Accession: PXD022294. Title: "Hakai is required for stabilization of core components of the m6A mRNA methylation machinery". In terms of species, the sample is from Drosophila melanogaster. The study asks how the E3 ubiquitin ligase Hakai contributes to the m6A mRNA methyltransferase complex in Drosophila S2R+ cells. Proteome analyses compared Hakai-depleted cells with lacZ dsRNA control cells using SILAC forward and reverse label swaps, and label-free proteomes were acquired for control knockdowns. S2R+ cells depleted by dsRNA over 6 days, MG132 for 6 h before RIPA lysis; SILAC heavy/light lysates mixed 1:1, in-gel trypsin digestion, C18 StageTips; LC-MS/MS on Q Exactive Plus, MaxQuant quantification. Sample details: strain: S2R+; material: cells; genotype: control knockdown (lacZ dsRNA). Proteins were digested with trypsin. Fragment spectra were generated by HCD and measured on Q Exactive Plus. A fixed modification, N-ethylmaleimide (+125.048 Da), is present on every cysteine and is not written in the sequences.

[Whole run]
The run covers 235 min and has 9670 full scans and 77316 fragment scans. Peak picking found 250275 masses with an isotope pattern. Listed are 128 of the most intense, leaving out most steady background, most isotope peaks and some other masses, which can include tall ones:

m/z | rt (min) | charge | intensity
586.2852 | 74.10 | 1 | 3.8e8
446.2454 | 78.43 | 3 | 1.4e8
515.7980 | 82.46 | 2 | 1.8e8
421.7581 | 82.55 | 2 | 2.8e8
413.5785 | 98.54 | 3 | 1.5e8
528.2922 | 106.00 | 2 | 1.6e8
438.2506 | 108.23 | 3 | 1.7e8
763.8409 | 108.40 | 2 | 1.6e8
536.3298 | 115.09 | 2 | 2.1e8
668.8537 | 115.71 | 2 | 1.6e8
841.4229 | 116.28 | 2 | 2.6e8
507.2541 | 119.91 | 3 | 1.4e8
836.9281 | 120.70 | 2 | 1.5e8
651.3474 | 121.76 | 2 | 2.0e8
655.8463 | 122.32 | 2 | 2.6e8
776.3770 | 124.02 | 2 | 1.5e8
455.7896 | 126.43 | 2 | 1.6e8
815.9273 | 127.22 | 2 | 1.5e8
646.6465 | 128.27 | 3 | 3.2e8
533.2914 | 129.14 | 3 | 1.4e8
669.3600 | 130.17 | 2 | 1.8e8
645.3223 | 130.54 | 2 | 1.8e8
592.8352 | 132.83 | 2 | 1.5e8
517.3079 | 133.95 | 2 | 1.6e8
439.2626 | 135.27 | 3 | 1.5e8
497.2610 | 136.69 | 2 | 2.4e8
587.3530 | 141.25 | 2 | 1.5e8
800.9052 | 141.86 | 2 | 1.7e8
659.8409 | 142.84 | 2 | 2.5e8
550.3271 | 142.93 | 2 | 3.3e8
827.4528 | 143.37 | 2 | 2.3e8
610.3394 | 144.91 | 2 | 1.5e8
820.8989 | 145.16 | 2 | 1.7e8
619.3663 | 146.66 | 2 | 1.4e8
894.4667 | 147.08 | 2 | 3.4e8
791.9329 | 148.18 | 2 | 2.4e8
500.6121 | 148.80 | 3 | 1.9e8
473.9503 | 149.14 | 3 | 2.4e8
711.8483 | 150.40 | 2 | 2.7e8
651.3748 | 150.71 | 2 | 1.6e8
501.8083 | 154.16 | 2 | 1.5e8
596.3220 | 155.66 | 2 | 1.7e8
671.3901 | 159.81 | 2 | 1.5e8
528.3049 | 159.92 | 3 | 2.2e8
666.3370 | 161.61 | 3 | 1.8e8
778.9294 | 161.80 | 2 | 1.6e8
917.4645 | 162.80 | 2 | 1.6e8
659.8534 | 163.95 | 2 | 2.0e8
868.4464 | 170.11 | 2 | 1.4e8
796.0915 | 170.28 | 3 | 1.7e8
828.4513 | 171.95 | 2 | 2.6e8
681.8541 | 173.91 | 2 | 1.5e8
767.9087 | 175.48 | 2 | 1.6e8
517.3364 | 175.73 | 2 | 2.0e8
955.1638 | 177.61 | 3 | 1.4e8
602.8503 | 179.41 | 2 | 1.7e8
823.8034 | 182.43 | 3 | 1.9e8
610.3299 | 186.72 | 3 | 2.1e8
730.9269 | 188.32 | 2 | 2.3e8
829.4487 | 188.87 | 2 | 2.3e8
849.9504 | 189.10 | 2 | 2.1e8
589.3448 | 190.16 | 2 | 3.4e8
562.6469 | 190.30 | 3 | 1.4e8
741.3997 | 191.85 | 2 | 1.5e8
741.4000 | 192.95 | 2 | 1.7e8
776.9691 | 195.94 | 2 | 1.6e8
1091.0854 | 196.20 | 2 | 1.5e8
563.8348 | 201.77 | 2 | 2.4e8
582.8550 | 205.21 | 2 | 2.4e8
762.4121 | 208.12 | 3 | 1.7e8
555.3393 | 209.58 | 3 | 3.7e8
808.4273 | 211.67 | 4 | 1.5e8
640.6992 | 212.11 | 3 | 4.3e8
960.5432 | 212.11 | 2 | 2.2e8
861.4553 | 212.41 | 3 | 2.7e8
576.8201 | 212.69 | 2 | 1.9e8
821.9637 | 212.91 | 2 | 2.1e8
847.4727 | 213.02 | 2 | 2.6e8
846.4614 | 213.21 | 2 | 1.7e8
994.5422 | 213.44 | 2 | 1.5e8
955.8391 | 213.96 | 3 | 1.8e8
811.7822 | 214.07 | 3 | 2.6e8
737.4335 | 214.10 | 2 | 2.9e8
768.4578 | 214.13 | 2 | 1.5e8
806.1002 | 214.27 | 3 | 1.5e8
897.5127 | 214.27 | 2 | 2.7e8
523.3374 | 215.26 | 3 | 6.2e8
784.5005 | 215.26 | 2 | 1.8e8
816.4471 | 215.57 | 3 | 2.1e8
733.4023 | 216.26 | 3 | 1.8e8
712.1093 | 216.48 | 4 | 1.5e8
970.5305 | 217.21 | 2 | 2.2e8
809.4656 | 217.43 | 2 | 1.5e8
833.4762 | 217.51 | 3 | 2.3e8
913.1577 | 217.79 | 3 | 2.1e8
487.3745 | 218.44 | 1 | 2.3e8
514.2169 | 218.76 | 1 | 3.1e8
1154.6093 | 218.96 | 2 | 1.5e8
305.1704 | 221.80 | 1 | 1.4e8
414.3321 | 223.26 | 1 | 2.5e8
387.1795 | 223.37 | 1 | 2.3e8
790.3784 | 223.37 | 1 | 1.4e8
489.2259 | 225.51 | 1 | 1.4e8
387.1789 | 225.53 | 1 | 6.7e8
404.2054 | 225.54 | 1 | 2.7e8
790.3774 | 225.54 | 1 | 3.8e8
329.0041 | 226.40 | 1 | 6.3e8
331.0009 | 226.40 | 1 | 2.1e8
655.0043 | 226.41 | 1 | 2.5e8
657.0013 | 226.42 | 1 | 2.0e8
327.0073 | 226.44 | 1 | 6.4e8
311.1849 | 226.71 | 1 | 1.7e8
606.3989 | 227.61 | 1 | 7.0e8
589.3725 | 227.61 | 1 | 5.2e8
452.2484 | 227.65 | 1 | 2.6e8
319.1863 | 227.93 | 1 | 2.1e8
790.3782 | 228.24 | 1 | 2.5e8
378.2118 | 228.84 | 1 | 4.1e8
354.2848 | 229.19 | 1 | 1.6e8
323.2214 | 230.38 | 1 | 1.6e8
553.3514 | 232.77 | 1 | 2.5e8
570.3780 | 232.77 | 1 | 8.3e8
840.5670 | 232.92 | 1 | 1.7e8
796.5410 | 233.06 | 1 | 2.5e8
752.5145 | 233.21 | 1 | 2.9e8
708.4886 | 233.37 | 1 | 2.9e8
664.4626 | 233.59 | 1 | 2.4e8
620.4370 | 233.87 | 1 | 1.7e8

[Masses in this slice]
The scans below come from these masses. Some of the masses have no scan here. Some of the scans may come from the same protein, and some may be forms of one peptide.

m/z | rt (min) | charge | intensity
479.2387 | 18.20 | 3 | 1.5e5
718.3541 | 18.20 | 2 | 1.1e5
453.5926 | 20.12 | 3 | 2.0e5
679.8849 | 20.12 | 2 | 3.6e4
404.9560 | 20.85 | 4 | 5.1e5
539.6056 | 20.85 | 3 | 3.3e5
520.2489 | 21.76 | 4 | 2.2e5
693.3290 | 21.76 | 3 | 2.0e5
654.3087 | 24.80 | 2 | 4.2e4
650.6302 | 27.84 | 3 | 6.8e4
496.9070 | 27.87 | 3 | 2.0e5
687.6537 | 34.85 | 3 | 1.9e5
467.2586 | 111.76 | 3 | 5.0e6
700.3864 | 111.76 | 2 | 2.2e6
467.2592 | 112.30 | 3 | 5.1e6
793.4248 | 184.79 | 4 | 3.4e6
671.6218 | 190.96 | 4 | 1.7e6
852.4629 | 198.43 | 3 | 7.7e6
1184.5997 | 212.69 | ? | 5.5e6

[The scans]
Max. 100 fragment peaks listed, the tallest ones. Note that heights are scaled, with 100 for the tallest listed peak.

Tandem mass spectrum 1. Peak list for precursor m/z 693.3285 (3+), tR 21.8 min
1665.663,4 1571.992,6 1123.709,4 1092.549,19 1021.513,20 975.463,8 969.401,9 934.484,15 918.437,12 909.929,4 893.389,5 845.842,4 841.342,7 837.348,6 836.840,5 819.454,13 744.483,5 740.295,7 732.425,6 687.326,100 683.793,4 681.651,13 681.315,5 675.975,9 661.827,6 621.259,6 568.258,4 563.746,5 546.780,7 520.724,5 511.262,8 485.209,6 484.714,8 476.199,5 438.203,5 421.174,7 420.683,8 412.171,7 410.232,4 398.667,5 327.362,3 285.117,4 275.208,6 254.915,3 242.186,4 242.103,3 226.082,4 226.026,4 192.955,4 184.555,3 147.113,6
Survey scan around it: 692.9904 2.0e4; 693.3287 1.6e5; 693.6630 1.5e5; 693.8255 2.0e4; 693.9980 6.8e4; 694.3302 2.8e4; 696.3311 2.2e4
Rank 1: QNEDRNTQASDSSEQLKK - 99%
Annotated peaks:
- y1+ +K, 147.113
- y2+ +K, 275.208
- y6+, 732.425
- y7+ +S, 819.454
- y7++, 410.232
- y8+ +D, 934.484
- y9+ +S, 1021.513
- y9++, 511.262
- y10+ +A, 1092.549
- y10++, 546.780
- y16++, 918.437
- y17++ +N, 975.463
- b15++, 845.842
- y16-NH3++, 909.929
- b2-NH3+, 226.082
- b6-NH3+, 740.295
- b7-NH3+, 841.342
- b7-H2O++, 420.683
- b7-NH3++, 421.174
- b8-NH3+, 969.401
- b8-H2O++, 484.714
- b8-NH3++, 485.209
- b9-NH3++, 520.724
- b10-H2O++, 563.746
- b11-H2O++, 621.259
- b15-H2O++, 836.840
- b16-H2O++, 893.389
- precursor-H2O+++, 687.326
- int. LK, 242.186
- b15-H2O++ M+1, 837.348

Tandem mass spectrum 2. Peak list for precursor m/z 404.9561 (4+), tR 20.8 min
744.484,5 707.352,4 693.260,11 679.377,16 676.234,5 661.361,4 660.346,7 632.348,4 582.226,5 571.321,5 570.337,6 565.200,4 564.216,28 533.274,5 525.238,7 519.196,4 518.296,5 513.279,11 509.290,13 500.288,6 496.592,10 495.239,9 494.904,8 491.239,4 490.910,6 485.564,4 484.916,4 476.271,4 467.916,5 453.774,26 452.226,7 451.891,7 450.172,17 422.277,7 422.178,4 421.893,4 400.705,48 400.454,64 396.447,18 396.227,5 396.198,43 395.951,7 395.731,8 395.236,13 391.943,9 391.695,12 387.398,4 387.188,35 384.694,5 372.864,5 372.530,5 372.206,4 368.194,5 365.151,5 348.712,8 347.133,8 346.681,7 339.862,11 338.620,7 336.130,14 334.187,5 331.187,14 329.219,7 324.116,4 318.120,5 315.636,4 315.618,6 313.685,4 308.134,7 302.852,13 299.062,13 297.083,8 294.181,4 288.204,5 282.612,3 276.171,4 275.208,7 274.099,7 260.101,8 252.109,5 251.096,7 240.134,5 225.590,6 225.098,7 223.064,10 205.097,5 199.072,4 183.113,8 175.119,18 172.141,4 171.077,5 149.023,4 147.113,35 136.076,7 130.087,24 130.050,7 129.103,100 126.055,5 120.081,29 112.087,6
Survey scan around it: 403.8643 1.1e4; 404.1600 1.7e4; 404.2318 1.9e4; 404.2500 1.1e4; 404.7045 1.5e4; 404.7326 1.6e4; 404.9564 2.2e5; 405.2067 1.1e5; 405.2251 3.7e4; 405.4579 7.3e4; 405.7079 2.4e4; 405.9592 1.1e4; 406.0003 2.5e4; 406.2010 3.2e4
Rank 1: ESHNNEVKEQFKK - 99%
Annotated peaks:
- y1+ +K, 147.113
- y2+ +K, 275.208
- y3+ +F, 422.277
- y5+ +EQ, 679.377
- y7++ +VK, 453.774
- y7+++, 302.852
- y8++ +E, 518.296
- y10+++ +NN, 421.893
- y12+++ +SH, 496.592
- b5+, 582.226
- y1-H2O+, 129.103
- y1-NH3+, 130.087
- y5-H2O+, 661.361
- y5-H2O++, 331.187
- y6-H2O++, 395.236
- y6-NH3++, 395.731
- y8-H2O++, 509.290
- b2-H2O+, 199.072
- b3-H2O+, 336.130
- b4-H2O+, 450.172
- b4-H2O++, 225.590
- b5-H2O+, 564.216
- b5-NH3+, 565.200
- b5-H2O++, 282.612
- b6-H2O+, 693.260
- b6-H2O++, 347.133
- b9-H2O++, 525.238
- precursor-H2O++++, 400.454
- precursor-NH3++++, 400.705
- int. SH, 225.098
- int. HN, 252.109
- int. FK, 276.171
- int. KEQF, 533.274
- immonium F, 120.081

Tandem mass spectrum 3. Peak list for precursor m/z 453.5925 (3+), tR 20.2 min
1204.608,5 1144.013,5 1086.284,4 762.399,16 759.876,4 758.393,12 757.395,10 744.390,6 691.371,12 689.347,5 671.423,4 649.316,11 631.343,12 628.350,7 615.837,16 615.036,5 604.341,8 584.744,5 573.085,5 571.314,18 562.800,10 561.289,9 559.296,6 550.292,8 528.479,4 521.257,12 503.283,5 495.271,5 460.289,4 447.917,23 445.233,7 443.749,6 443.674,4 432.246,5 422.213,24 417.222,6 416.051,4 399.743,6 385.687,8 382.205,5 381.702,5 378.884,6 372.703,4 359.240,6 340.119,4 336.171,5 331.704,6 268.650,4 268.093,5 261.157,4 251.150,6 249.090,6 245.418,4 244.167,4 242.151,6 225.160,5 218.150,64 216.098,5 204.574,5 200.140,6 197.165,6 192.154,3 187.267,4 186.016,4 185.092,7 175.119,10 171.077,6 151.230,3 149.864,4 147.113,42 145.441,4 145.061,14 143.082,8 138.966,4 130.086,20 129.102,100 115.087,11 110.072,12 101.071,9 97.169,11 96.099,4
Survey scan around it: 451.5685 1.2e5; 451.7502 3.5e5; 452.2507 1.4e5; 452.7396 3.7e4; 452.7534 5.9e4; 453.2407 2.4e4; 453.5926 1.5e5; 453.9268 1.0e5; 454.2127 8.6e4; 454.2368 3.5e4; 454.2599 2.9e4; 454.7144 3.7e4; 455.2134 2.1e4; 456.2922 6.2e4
Rank 1: KLQATKQEVDAK - 99%
Annotated peaks:
- y1+ +K, 147.113
- y2+ +A, 218.150
- y4+ +VD, 432.246
- y5+ +E, 561.289
- y6+ +Q, 689.347
- y9++ +ATK, 495.271
- y10++ +Q, 559.296
- y11++ +L, 615.837
- b7++, 399.743
- b10++ +EVD, 571.314
- y1-H2O+, 129.102
- y1-NH3+, 130.086
- y2-H2O+, 200.140
- y6-H2O++, 336.171
- y10-H2O++, 550.292
- b2-NH3+, 225.160
- b10-NH3++, 562.800
- precursor-NH3+++, 447.917
- immonium Q, 101.071

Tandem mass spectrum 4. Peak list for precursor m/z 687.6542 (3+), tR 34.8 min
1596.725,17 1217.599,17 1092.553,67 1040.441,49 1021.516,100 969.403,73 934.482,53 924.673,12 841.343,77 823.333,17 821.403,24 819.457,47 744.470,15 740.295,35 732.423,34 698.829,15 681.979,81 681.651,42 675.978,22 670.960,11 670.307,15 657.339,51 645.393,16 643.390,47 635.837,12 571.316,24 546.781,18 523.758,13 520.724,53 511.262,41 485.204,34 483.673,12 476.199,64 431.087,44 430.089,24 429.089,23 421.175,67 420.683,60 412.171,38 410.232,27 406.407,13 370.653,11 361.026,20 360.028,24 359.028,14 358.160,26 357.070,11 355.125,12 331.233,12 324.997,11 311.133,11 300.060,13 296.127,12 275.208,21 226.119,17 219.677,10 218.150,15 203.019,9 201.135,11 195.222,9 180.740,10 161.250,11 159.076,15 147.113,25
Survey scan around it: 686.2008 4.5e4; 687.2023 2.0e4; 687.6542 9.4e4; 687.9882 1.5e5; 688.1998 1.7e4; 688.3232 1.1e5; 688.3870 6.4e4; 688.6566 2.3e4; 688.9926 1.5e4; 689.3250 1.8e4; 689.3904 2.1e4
Against scan 1, the neutral mass is about 17.02 Da lighter. Recurring here: that scan's y6+, y7+, y7++, y8+, y9+, y9++, y10+ and y10++.
Rank 1: [Gln->pyro-Glu]-QNEDRNTQASDSSEQLKK - 99%
Annotated peaks:
- y1+ +K, 147.113
- y2+ +K, 275.208
- y5+ +EQL, 645.393
- y6+ +S, 732.423
- y7+ +S, 819.457
- y7++, 410.232
- y8+ +D, 934.482
- y9+ +S, 1021.516
- y9++, 511.262
- y10+ +A, 1092.553
- y10++, 546.781
- b3+ +[Gln->pyro-Glu]-QNE, 355.125
- b6+ +DRN, 740.295
- b6++, 370.653
- b7+ +T, 841.343
- b7++, 421.175
- b8+ +Q, 969.403
- b8++, 485.204
- b9+ +A, 1040.441
- b9++, 520.724
- b7-H2O+, 823.333
- b7-H2O++, 412.171
- b8-H2O++, 476.199
- precursor-H2O+++, 681.651
- precursor-NH3+++, 681.979
- int. AS, 159.076

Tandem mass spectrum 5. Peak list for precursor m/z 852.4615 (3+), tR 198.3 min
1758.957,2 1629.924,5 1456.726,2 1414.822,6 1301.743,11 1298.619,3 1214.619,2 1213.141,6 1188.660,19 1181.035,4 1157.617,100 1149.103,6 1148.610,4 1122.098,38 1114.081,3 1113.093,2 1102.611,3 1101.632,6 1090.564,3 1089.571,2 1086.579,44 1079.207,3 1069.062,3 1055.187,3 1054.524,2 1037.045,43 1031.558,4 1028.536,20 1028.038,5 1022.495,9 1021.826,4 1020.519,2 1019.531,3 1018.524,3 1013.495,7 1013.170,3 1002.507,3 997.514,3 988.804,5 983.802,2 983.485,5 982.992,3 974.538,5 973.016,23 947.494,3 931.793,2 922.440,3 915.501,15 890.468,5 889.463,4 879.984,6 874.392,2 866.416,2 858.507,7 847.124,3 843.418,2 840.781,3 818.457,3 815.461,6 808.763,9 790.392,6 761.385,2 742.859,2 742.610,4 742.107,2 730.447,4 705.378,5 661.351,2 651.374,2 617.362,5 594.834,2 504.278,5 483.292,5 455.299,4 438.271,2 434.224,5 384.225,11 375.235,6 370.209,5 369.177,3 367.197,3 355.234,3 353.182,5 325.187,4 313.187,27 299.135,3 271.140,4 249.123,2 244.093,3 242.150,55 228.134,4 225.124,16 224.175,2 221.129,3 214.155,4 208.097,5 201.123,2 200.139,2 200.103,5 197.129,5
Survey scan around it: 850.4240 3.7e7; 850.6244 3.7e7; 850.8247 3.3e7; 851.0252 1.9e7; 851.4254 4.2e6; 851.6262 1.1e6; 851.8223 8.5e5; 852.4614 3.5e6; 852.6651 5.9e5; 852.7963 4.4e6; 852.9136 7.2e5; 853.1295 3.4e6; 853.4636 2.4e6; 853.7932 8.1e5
Rank 1: LQAAVQDAESQLLSKDQLLESLR - 99%
Annotated peaks:
- y3+ +SLR, 375.235
- y4+ +E, 504.278
- y5+ +L, 617.362
- y6+ +L, 730.447
- y7+ +Q, 858.507
- y9+ +KD, 1101.632
- y10+ +S, 1188.660
- y10++, 594.834
- y11+ +L, 1301.743
- y11++, 651.374
- y12+ +L, 1414.822
- y14+ +SQ, 1629.924
- y14++, 815.461
- y15+ +E, 1758.957
- y15++, 879.984
- y16++ +A, 915.501
- y17++ +D, 973.016
- y18++ +Q, 1037.045
- y19++ +V, 1086.579
- y20++ +A, 1122.098
- y21++ +A, 1157.617
- b2+ +LQ, 242.150
- b3+ +A, 313.187
- b4+ +A, 384.225
- b5+ +V, 483.292
- b10+, 1013.495
- y18-H2O++, 1028.038
- y18-NH3++, 1028.536
- y20-H2O++, 1113.093
- y21-H2O++, 1148.610
- y21-NH3++, 1149.103
- y22-NH3++, 1213.141
- b2-NH3+, 225.124
- b4-NH3+, 367.197
- a2+, 214.155
- a5+, 455.299
- int. QA, 200.103
- int. VQ-CO, 200.139
- int. LS, 201.123
- int. VQ, 228.134
- int. QD, 244.093
- int. QAA, 271.140
- int. QLL, 355.234
- int. QAAV, 370.209

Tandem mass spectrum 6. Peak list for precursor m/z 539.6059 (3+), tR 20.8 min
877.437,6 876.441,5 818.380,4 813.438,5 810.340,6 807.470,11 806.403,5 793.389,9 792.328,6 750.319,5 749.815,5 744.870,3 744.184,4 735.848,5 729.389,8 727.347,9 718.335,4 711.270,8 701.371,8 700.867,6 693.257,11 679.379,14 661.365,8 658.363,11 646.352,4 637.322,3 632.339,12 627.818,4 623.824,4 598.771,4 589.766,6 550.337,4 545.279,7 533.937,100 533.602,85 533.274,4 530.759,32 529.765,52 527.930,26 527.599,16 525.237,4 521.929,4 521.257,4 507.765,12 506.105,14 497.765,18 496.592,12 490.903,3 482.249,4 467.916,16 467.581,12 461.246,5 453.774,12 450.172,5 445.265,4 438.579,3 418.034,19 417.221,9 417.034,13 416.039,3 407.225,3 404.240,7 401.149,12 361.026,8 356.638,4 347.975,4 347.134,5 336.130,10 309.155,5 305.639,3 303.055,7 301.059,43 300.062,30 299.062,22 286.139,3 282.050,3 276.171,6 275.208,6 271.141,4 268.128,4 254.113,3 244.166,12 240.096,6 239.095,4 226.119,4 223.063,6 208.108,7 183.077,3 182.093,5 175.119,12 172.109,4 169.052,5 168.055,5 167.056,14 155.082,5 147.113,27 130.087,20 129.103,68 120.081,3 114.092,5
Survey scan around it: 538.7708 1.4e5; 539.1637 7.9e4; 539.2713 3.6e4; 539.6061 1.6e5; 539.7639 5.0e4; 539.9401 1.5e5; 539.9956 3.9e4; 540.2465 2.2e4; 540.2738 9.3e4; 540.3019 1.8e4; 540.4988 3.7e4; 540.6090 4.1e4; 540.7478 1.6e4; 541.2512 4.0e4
Same neutral mass as scan 2, in a different charge state and at about the same time. Shared peaks include scan 2's y1+, y2+, y5+, y7++ and y12+++.
Rank 1: ESHNNEVKEQFKK - 99%
Annotated peaks:
- y1+ +K, 147.113
- y2+ +K, 275.208
- y4+ +QF, 550.337
- y5+ +E, 679.379
- y6+ +K, 807.470
- y6++, 404.240
- y7++ +V, 453.774
- y10++ +NNE, 632.339
- y11++ +H, 700.867
- y11+++, 467.581
- y12+++ +S, 496.592
- b6+, 711.270
- b7+ +V, 810.340
- b12++, 735.848
- y1-H2O+, 129.103
- y1-NH3+, 130.087
- y5-H2O+, 661.365
- y7-NH3++, 445.265
- y10-NH3++, 623.824
- b3-H2O+, 336.130
- b4-H2O+, 450.172
- b6-H2O+, 693.257
- b6-H2O++, 347.134
- b7-H2O+, 792.328
- b9-H2O++, 525.237
- precursor-H2O+++, 533.602
- int. KEQF, 533.274
- immonium F, 120.081
- y11+++ M+1, 467.916
- precursor-H2O+++ M+1, 533.937
- y11++ M+1, 701.371

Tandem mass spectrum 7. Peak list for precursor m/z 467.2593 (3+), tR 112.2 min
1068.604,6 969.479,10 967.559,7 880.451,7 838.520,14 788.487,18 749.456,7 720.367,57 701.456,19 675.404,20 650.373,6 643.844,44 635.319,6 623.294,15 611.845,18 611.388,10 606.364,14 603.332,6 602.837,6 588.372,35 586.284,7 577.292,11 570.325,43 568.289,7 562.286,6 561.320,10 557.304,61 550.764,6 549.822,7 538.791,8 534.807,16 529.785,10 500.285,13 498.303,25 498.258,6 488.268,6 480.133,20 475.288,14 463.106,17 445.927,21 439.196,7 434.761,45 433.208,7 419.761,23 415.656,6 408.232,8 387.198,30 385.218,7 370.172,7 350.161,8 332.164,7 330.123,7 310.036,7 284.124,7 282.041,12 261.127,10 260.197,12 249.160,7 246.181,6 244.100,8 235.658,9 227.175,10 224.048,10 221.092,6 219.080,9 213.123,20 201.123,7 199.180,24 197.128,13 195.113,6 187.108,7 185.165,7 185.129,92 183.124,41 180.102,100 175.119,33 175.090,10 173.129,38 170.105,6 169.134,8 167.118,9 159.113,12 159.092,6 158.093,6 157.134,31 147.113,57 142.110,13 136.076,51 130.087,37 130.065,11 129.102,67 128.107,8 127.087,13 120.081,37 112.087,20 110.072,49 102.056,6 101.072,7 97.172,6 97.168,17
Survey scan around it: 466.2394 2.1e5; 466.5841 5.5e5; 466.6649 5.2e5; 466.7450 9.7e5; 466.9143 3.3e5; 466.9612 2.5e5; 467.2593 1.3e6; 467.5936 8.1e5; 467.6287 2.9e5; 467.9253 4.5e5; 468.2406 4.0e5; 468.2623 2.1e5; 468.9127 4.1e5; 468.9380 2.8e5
Rank 1: LM[Oxidation]ATEHLLNTLK - 99%
Annotated peaks:
- y1+ +K, 147.113
- y2+ +L, 260.197
- y4+ +NT, 475.288
- y5+ +L, 588.372
- y6+ +L, 701.456
- y7+ +H, 838.520
- y7++, 419.761
- y8+ +E, 967.559
- y9+ +T, 1068.604
- y9++, 534.807
- y10++ +A, 570.325
- y11++ +M[Oxidation], 643.844
- b2+ +LM[Oxidation], 261.127
- b3+ +A, 332.164
- b4+ +T, 433.208
- b6++ +EH, 350.161
- y1-H2O+, 129.102
- y1-NH3+, 130.087
- y10-H2O++, 561.320
- y11-CH4SO++, 611.845
- b2-CH4SO+, 197.128
- b5-CH4SO+, 498.258
- b6-CH4SO+, 635.319
- precursor-CH4SO+++, 445.927
- int. ATEH, 439.196
- immonium E, 102.056
- immonium H, 110.072

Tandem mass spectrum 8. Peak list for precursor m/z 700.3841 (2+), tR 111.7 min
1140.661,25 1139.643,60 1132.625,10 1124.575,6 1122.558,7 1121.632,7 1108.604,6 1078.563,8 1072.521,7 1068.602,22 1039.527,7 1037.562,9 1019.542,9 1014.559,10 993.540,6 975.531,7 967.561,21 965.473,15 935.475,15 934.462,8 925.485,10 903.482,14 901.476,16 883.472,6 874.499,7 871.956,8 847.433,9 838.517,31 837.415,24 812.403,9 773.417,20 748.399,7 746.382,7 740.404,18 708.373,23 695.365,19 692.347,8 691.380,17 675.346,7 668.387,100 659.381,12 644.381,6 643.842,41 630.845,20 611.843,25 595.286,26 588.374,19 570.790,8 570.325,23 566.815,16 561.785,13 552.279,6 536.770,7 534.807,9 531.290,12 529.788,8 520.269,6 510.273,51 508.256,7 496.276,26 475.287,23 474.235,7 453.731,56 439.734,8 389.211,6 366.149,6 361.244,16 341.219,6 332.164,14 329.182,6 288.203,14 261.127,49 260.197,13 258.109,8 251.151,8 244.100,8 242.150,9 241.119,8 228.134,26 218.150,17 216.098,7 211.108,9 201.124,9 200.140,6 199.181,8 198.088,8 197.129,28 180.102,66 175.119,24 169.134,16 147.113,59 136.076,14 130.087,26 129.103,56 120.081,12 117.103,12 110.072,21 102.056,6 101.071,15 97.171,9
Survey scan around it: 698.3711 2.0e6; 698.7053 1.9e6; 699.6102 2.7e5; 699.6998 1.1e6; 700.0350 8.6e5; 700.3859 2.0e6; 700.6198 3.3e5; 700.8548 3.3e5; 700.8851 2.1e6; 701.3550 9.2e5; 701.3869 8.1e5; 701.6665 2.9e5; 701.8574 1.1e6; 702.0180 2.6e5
The same neutral mass as scan 7, at another charge and at about the same time. Recurring here: that scan's y4+, y5+, y7+, y8+, y9+, y9++, y10++ and y11++.
Rank 1: LM[Oxidation]ATEHLLNTLK - 99%
Annotated peaks:
- y1+ +K, 147.113
- y2+ +L, 260.197
- y3+ +T, 361.244
- y4+ +N, 475.287
- y5+ +L, 588.374
- y7+ +HL, 838.517
- y8+ +E, 967.561
- y9+ +T, 1068.602
- y9++, 534.807
- y10+ +A, 1139.643
- y10++, 570.325
- y11++ +M[Oxidation], 643.842
- b2+ +LM[Oxidation], 261.127
- b3+ +A, 332.164
- b7+, 812.403
- b8+ +L, 925.485
- b9+ +N, 1039.527
- b9++, 520.269
- b10++ +T, 570.790
- y1-H2O+, 129.103
- y1-NH3+, 130.087
- y10-H2O+, 1121.632
- y11-CH4SO++, 611.843
- b2-CH4SO+, 197.129
- b7-CH4SO+, 748.399
- b9-CH4SO+, 975.531
- b10-H2O+, 1122.558
- b10-H2O++, 561.785
- precursor-CH4SO++, 668.387
- precursor-H2O++, 691.380
- int. LNT, 329.182
- int. LLN, 341.219
- immonium E, 102.056
- immonium H, 110.072

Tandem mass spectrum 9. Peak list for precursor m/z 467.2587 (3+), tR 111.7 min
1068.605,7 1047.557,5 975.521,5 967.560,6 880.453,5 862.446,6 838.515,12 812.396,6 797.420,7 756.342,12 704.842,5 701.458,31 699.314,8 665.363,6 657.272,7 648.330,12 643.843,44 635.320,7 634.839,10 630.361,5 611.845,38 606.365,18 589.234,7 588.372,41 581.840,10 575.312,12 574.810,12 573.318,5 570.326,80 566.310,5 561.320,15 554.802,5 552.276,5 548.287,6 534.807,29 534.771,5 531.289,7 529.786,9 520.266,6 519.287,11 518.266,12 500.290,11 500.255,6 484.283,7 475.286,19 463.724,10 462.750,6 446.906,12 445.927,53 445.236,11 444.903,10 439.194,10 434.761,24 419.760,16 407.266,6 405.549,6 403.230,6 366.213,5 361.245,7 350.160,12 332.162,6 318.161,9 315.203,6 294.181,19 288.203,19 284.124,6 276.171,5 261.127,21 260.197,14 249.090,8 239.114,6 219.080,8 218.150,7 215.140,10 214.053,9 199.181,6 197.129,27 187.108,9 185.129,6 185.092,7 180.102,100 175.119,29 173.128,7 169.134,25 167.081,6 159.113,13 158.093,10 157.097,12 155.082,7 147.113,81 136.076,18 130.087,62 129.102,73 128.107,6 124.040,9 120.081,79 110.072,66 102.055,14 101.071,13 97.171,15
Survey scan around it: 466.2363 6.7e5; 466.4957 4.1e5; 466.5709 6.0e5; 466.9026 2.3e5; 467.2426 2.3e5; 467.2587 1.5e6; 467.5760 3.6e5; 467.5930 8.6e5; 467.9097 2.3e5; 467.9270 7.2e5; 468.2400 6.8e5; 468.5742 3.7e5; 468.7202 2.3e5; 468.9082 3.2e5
Same neutral mass as scan 8, in a different charge state and at about the same time. Shared peaks include scan 8's y4+, y5+, y7+, y8+, y9+, y9++, y10++ and y11++.
Rank 1: LM[Oxidation]ATEHLLNTLK - 99%
Annotated peaks:
- y1+ +K, 147.113
- y2+ +L, 260.197
- y3+ +T, 361.245
- y4+ +N, 475.286
- y5+ +L, 588.372
- y6+ +L, 701.458
- y7+ +H, 838.515
- y7++, 419.760
- y8+ +E, 967.560
- y8++, 484.283
- y9+ +T, 1068.605
- y9++, 534.807
- y10++ +A, 570.326
- y11++ +M[Oxidation], 643.843
- b2+ +LM[Oxidation], 261.127
- b3+ +A, 332.162
- b6+ +TEH, 699.314
- b6++, 350.160
- b7+ +L, 812.396
- b9++ +LN, 520.266
- y1-H2O+, 129.102
- y1-NH3+, 130.087
- y10-H2O++, 561.320
- y11-CH4SO++, 611.845
- y11-H2O++, 634.839
- b2-CH4SO+, 197.129
- b6-CH4SO+, 635.320
- b9-CH4SO+, 975.521
- precursor-CH4SO+++, 445.927
- int. ATEH, 439.194
- immonium E, 102.055
- immonium H, 110.072

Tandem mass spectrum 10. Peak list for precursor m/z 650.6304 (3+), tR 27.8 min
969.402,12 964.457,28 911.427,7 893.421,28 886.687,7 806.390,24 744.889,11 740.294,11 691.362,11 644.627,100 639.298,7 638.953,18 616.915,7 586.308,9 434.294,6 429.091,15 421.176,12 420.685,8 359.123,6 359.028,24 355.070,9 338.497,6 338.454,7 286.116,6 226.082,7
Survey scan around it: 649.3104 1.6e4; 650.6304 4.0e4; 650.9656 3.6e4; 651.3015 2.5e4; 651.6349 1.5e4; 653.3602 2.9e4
Against scan 1, the neutral mass is about 128.09 Da lighter. Shifted by that mass: scan 1's y7+ to 691.362 (y6+ here), y8+ to 806.390 (y7+ here), y9+ to 893.421 (y8+ here), y10+ to 964.457 (y9+ here).
Rank 1: QNEDRNTQASDSSEQLK - 90%
Annotated peaks:
- y6+, 691.362
- y7+ +D, 806.390
- y8+ +S, 893.421
- y9+ +A, 964.457
- b2-NH3+, 226.082
- b6-NH3+, 740.294
- b7-H2O++, 420.685
- b7-NH3++, 421.176
- b8-NH3+, 969.402
- precursor-H2O+++, 644.627
- int. NED, 359.123

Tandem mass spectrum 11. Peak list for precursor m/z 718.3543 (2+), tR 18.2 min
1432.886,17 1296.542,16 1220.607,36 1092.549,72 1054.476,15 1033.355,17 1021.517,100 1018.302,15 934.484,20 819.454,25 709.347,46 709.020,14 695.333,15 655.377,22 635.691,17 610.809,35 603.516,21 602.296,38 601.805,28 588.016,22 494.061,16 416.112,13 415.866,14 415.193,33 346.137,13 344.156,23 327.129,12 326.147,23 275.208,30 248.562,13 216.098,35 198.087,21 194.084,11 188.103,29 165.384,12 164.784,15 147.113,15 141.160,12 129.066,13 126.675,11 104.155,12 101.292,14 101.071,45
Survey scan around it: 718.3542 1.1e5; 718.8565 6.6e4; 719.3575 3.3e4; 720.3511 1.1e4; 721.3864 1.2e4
Relative to scan 1, this peptide measures about 642.27 Da lighter. Recurring here: that scan's y1+, y2+, y7+, y8+, y9+ and y10+.
Rank 1: NTQASDSSEQLKK - 99%
Annotated peaks:
- y1+ +K, 147.113
- y2+ +K, 275.208
- y7+, 819.454
- y8+ +D, 934.484
- y9+ +S, 1021.517
- y10+ +A, 1092.549
- y11+ +Q, 1220.607
- y11++, 610.809
- b2+ +NT, 216.098
- b3+ +Q, 344.156
- b4+ +A, 415.193
- y11-H2O++, 601.805
- y11-NH3++, 602.296
- b2-H2O+, 198.087
- b3-H2O+, 326.147
- b3-NH3+, 327.129
- a2+, 188.103
- precursor-H2O++, 709.347
- immonium Q, 101.071

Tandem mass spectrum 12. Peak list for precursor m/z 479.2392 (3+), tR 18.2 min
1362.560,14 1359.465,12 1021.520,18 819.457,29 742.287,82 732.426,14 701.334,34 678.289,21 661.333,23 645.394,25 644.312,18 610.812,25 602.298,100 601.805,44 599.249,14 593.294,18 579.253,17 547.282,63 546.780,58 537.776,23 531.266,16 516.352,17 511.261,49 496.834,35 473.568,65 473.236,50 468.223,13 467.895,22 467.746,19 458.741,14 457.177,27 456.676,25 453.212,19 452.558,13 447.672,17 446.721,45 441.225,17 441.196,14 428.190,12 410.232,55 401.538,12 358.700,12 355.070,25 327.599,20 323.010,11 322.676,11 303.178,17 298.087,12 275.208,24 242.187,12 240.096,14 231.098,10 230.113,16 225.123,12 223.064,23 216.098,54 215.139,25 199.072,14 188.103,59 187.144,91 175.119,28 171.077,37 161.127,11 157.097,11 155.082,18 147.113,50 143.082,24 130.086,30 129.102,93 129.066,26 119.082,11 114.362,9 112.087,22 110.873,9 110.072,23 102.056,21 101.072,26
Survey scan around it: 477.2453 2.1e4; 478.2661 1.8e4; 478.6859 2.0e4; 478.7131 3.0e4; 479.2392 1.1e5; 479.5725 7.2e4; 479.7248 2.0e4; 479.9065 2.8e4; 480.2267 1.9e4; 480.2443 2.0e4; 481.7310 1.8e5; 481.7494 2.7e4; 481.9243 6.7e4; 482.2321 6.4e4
The same neutral mass as scan 11, in a different charge state and at about the same time. Recurring here: scan 11's b2+, y1+, y2+, y7+, y9+ and y11++.
Rank 1: NTQASDSSEQLKK - 99%
Annotated peaks:
- y1+ +K, 147.113
- y2+ +K, 275.208
- y4+ +QL, 516.352
- y5+ +E, 645.394
- y6+ +S, 732.426
- y7+ +S, 819.457
- y7++, 410.232
- y8++ +D, 467.746
- y9+ +S, 1021.520
- y9++, 511.261
- y10++ +A, 546.780
- y11++ +Q, 610.812
- y12++ +T, 661.333
- y12+++, 441.225
- b2+ +NT, 216.098
- y1-H2O+, 129.102
- y1-NH3+, 130.086
- y8-H2O++, 458.741
- y10-H2O++, 537.776
- y11-H2O++, 601.805
- y11-NH3++, 602.298
- b2-NH3+, 199.072
- a2+, 188.103
- precursor-H2O+++, 473.236
- precursor-NH3+++, 473.568
- int. TQ, 230.113
- int. LK, 242.187
- immonium Q, 101.072
- immonium E, 102.056
- y10++ M+1, 547.282

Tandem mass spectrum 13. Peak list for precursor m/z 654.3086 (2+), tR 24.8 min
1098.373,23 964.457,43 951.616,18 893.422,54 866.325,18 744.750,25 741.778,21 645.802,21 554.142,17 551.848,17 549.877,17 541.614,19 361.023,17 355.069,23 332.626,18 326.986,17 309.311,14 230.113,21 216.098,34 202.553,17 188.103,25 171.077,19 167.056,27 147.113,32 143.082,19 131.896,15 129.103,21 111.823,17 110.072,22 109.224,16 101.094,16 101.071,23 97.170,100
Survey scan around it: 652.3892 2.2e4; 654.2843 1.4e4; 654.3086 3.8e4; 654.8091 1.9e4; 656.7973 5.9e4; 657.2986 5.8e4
Relative to scan 11, this peptide measures about 128.09 Da lighter. Recurring here: scan 11's b2+ and y1+. Shifted by that mass: that scan's y9+ to 893.422 (y8+ here), y10+ to 964.457 (y9+ here).
Rank 1: NTQASDSSEQLK - 85%; alternatively another sequence or form - 15%
Annotated peaks:
- y1+ +K, 147.113
- y8+, 893.422
- y9+ +A, 964.457
- b2+ +NT, 216.098
- y1-H2O+, 129.103
- a2+, 188.103
- precursor-NH3++, 645.802
- immonium Q, 101.071

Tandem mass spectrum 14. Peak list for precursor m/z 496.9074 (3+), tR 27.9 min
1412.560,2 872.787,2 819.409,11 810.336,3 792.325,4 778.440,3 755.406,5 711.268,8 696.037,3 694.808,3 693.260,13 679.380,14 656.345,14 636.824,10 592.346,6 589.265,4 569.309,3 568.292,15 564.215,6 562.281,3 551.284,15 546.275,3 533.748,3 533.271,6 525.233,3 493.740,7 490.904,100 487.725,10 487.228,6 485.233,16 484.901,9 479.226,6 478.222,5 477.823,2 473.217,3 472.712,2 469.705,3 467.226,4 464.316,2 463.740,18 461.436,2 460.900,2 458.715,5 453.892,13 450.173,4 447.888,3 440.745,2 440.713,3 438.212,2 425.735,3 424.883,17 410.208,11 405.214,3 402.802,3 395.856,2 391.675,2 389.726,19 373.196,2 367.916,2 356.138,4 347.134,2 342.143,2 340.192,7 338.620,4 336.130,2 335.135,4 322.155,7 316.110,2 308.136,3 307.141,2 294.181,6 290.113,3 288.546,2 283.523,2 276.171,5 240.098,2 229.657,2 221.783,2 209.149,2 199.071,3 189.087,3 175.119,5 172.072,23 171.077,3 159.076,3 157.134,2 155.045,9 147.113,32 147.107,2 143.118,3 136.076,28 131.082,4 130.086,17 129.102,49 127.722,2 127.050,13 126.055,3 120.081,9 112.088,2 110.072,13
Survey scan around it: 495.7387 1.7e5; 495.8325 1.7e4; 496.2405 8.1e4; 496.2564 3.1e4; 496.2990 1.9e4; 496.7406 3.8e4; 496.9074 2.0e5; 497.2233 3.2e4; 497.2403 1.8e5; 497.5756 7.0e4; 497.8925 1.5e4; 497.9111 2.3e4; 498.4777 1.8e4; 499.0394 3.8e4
Compared with scan 2, the neutral mass is about 128.09 Da lighter. Shared peaks include scan 2's y1+. Shifted by that mass, divided by the ion's charge: scan 2's y3+ to 294.181 (y2+ here), y5+ to 551.284 (y4+ here), y7++ to 389.726 (y6++ here), y12+++ to 453.892 (y11+++ here).
Rank 1: ESHNNEVKEQFK - 99%
Annotated peaks:
- y1+ +K, 147.113
- y2+ +F, 294.181
- y4+ +EQ, 551.284
- y5+ +K, 679.380
- y5++, 340.192
- y6+ +V, 778.440
- y6++, 389.726
- y9++ +NNE, 568.292
- y10++ +H, 636.824
- y10+++, 424.883
- y11+++ +S, 453.892
- b6+, 711.268
- b6++, 356.138
- b7+ +V, 810.336
- y1-H2O+, 129.102
- y1-NH3+, 130.086
- y2-H2O+, 276.171
- y3-NH3+, 405.214
- y4-H2O+, 533.271
- b2-H2O+, 199.071
- b3-H2O+, 336.130
- b4-H2O+, 450.173
- b5-H2O+, 564.215
- b6-H2O+, 693.260
- b6-H2O++, 347.134
- b7-H2O+, 792.325
- b9-H2O++, 525.233
- b10-H2O++, 589.265
- a2+, 189.087
- precursor-H2O+++, 490.904
- immonium H, 110.072
- immonium F, 120.081
Probable second peptide in the scan: GNYSM[Oxidation]FKK, charge 2, m/z 495.74; its peaks: b2+ 172.072, b3+ 335.135, y4+ 569.309, y5+ 656.345, y6+ 819.409

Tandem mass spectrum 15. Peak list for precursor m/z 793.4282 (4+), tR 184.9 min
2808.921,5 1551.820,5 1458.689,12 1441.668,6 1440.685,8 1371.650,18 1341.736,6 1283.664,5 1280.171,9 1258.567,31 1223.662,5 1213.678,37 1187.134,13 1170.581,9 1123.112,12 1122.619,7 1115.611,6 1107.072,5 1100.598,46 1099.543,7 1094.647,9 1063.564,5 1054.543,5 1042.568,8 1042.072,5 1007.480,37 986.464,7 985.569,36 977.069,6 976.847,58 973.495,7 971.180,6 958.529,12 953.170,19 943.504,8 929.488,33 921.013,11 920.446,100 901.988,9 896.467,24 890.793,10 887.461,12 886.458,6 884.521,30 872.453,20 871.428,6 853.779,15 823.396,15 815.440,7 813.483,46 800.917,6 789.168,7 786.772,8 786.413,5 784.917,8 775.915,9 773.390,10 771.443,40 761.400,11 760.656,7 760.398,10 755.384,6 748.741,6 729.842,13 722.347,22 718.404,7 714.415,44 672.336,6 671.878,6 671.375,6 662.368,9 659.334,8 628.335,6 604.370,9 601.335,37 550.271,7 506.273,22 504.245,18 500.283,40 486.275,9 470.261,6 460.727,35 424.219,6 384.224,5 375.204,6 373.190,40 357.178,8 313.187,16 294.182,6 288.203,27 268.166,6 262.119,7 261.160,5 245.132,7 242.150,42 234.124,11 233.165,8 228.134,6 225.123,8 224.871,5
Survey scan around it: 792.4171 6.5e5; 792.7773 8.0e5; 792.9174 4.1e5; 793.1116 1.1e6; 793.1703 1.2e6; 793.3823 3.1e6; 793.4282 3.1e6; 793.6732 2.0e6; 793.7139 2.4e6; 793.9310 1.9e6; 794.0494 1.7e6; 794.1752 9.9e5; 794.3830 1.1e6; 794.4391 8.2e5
Rank 1: LQAAVQDAESQLLSKDQLLESLRSEQAAK with an M+1 precursor - 85%; alternatively another sequence or form - 15%
Annotated peaks:
- y16++, 901.988
- y17++ +L, 958.529
- y20++ +SQL, 1122.619
- y20+++, 748.741
- y21++ +E, 1187.134
- y22+++ +A, 815.440
- y23++ +D, 1280.171
- y23+++, 853.779
- y24+++ +Q, 896.467
- y25+++ +V, 929.488
- y26+++ +A, 953.170
- y27+++ +A, 976.847
- b2+ +LQ, 242.150
- b3+ +A, 313.187
- b4+ +A, 384.224
- b2-NH3+, 225.123
- y20++ M+1, 1123.112

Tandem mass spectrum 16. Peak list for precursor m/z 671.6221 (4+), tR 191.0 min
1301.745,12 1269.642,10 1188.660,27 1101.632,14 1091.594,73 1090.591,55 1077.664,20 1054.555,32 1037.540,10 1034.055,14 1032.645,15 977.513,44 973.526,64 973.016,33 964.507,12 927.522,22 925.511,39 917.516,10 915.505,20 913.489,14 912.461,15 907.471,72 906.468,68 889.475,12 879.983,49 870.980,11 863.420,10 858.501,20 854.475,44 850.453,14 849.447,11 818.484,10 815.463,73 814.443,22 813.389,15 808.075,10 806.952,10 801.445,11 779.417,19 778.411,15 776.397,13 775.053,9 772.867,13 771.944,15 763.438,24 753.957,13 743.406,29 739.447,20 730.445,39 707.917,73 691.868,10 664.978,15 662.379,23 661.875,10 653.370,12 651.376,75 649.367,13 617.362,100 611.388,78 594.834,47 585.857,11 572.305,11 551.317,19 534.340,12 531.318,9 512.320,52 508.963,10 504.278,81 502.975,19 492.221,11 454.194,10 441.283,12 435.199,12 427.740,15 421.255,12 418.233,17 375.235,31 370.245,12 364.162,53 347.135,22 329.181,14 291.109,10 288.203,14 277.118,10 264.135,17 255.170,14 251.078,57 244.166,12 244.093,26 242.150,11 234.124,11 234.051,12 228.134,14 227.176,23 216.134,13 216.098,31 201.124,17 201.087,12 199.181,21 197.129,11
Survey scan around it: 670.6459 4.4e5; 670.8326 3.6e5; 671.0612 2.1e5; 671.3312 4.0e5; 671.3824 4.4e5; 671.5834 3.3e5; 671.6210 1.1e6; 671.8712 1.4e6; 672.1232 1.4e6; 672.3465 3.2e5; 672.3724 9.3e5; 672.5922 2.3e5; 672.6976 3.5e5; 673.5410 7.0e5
Compared with scan 5, this peptide measures about 128.10 Da heavier. Shared peaks include scan 5's y10+, y10++, y11+, y11++, y14++, y15++, y16++ and y17++. Shifted by that mass: scan 5's b2+ to 370.245 (b3+ here), b3+ to 441.283 (b4+ here), b4+ to 512.320 (b5+ here), b5+ to 611.388 (b6+ here).
Rank 1: KLQAAVQDAESQLLSKDQLLESLR - 99%
Annotated peaks:
- y2+ +LR, 288.203
- y3+ +S, 375.235
- y4+ +E, 504.278
- y5+ +L, 617.362
- y6+ +L, 730.445
- y7+ +Q, 858.501
- y8+ +D, 973.526
- y9+ +K, 1101.632
- y9++, 551.317
- y10+ +S, 1188.660
- y10++, 594.834
- y11+ +L, 1301.745
- y11++, 651.376
- y12++ +L, 707.917
- y13++ +Q, 771.944
- y14++ +S, 815.463
- y15++ +E, 879.983
- y16++ +A, 915.505
- y17++ +D, 973.016
- b3+ +KLQ, 370.245
- b4+ +A, 441.283
- b5+ +A, 512.320
- b6+ +V, 611.388
- b7+ +Q, 739.447
- b8+ +D, 854.475
- b8++, 427.740
- b9+ +A, 925.511
- b10+ +E, 1054.555
- b12+ +SQ, 1269.642
- b13++ +L, 691.868
- b17++, 913.489
- b18++ +Q, 977.513
- b19++ +L, 1034.055
- b20++ +L, 1090.591
- y13-NH3++, 763.438
- y14-NH3++, 806.952
- y15-H2O++, 870.980
- y17-NH3++, 964.507
- int. LL-CO, 199.181
- int. AE, 201.087
- int. LS, 201.124
- int. SQ, 216.098
- int. SK, 216.134
- int. LL, 227.176
- int. VQ, 228.134
- int. LQ, 242.150
- int. QD, 244.093
- int. SQL, 329.181

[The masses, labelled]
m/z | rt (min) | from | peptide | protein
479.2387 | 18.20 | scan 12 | NTQASDSSEQLKK | Golgin245
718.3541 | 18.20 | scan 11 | NTQASDSSEQLKK | Golgin245
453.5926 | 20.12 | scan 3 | KLQATKQEVDAK | Golgin245
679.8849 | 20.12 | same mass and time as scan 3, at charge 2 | KLQATKQEVDAK | Golgin245
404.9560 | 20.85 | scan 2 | ESHNNEVKEQFKK | Golgin245
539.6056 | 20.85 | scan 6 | ESHNNEVKEQFKK | Golgin245
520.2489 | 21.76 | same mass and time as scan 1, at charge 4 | QNEDRNTQASDSSEQLKK | Golgin245
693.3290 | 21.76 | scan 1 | QNEDRNTQASDSSEQLKK | Golgin245
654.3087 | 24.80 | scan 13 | NTQASDSSEQLK | Golgin245
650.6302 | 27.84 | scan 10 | QNEDRNTQASDSSEQLK | Golgin245
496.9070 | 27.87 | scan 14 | ESHNNEVKEQFK | Golgin245
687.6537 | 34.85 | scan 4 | [Gln->pyro-Glu]-QNEDRNTQASDSSEQLKK | Golgin245
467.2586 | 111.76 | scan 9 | LM[Oxidation]ATEHLLNTLK | Golgin245
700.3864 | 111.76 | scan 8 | LM[Oxidation]ATEHLLNTLK | Golgin245
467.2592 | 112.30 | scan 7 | LM[Oxidation]ATEHLLNTLK | Golgin245
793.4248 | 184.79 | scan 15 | LQAAVQDAESQLLSKDQLLESLRSEQAAK with an M+1 precursor | Golgin245
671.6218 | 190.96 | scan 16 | KLQAAVQDAESQLLSKDQLLESLR | Golgin245
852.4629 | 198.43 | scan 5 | LQAAVQDAESQLLSKDQLLESLR | Golgin245
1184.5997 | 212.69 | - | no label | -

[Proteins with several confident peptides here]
- Scans 1, 2, 3, 4, 5, 6, 7, 8, 9, 10, 11, 12, 13, 14, 15 and 16: 11 peptides of SD05887p (Golgin245, Q8T8Q5). These scans cover residues 351-386 and 420-466 of its 1489 residues.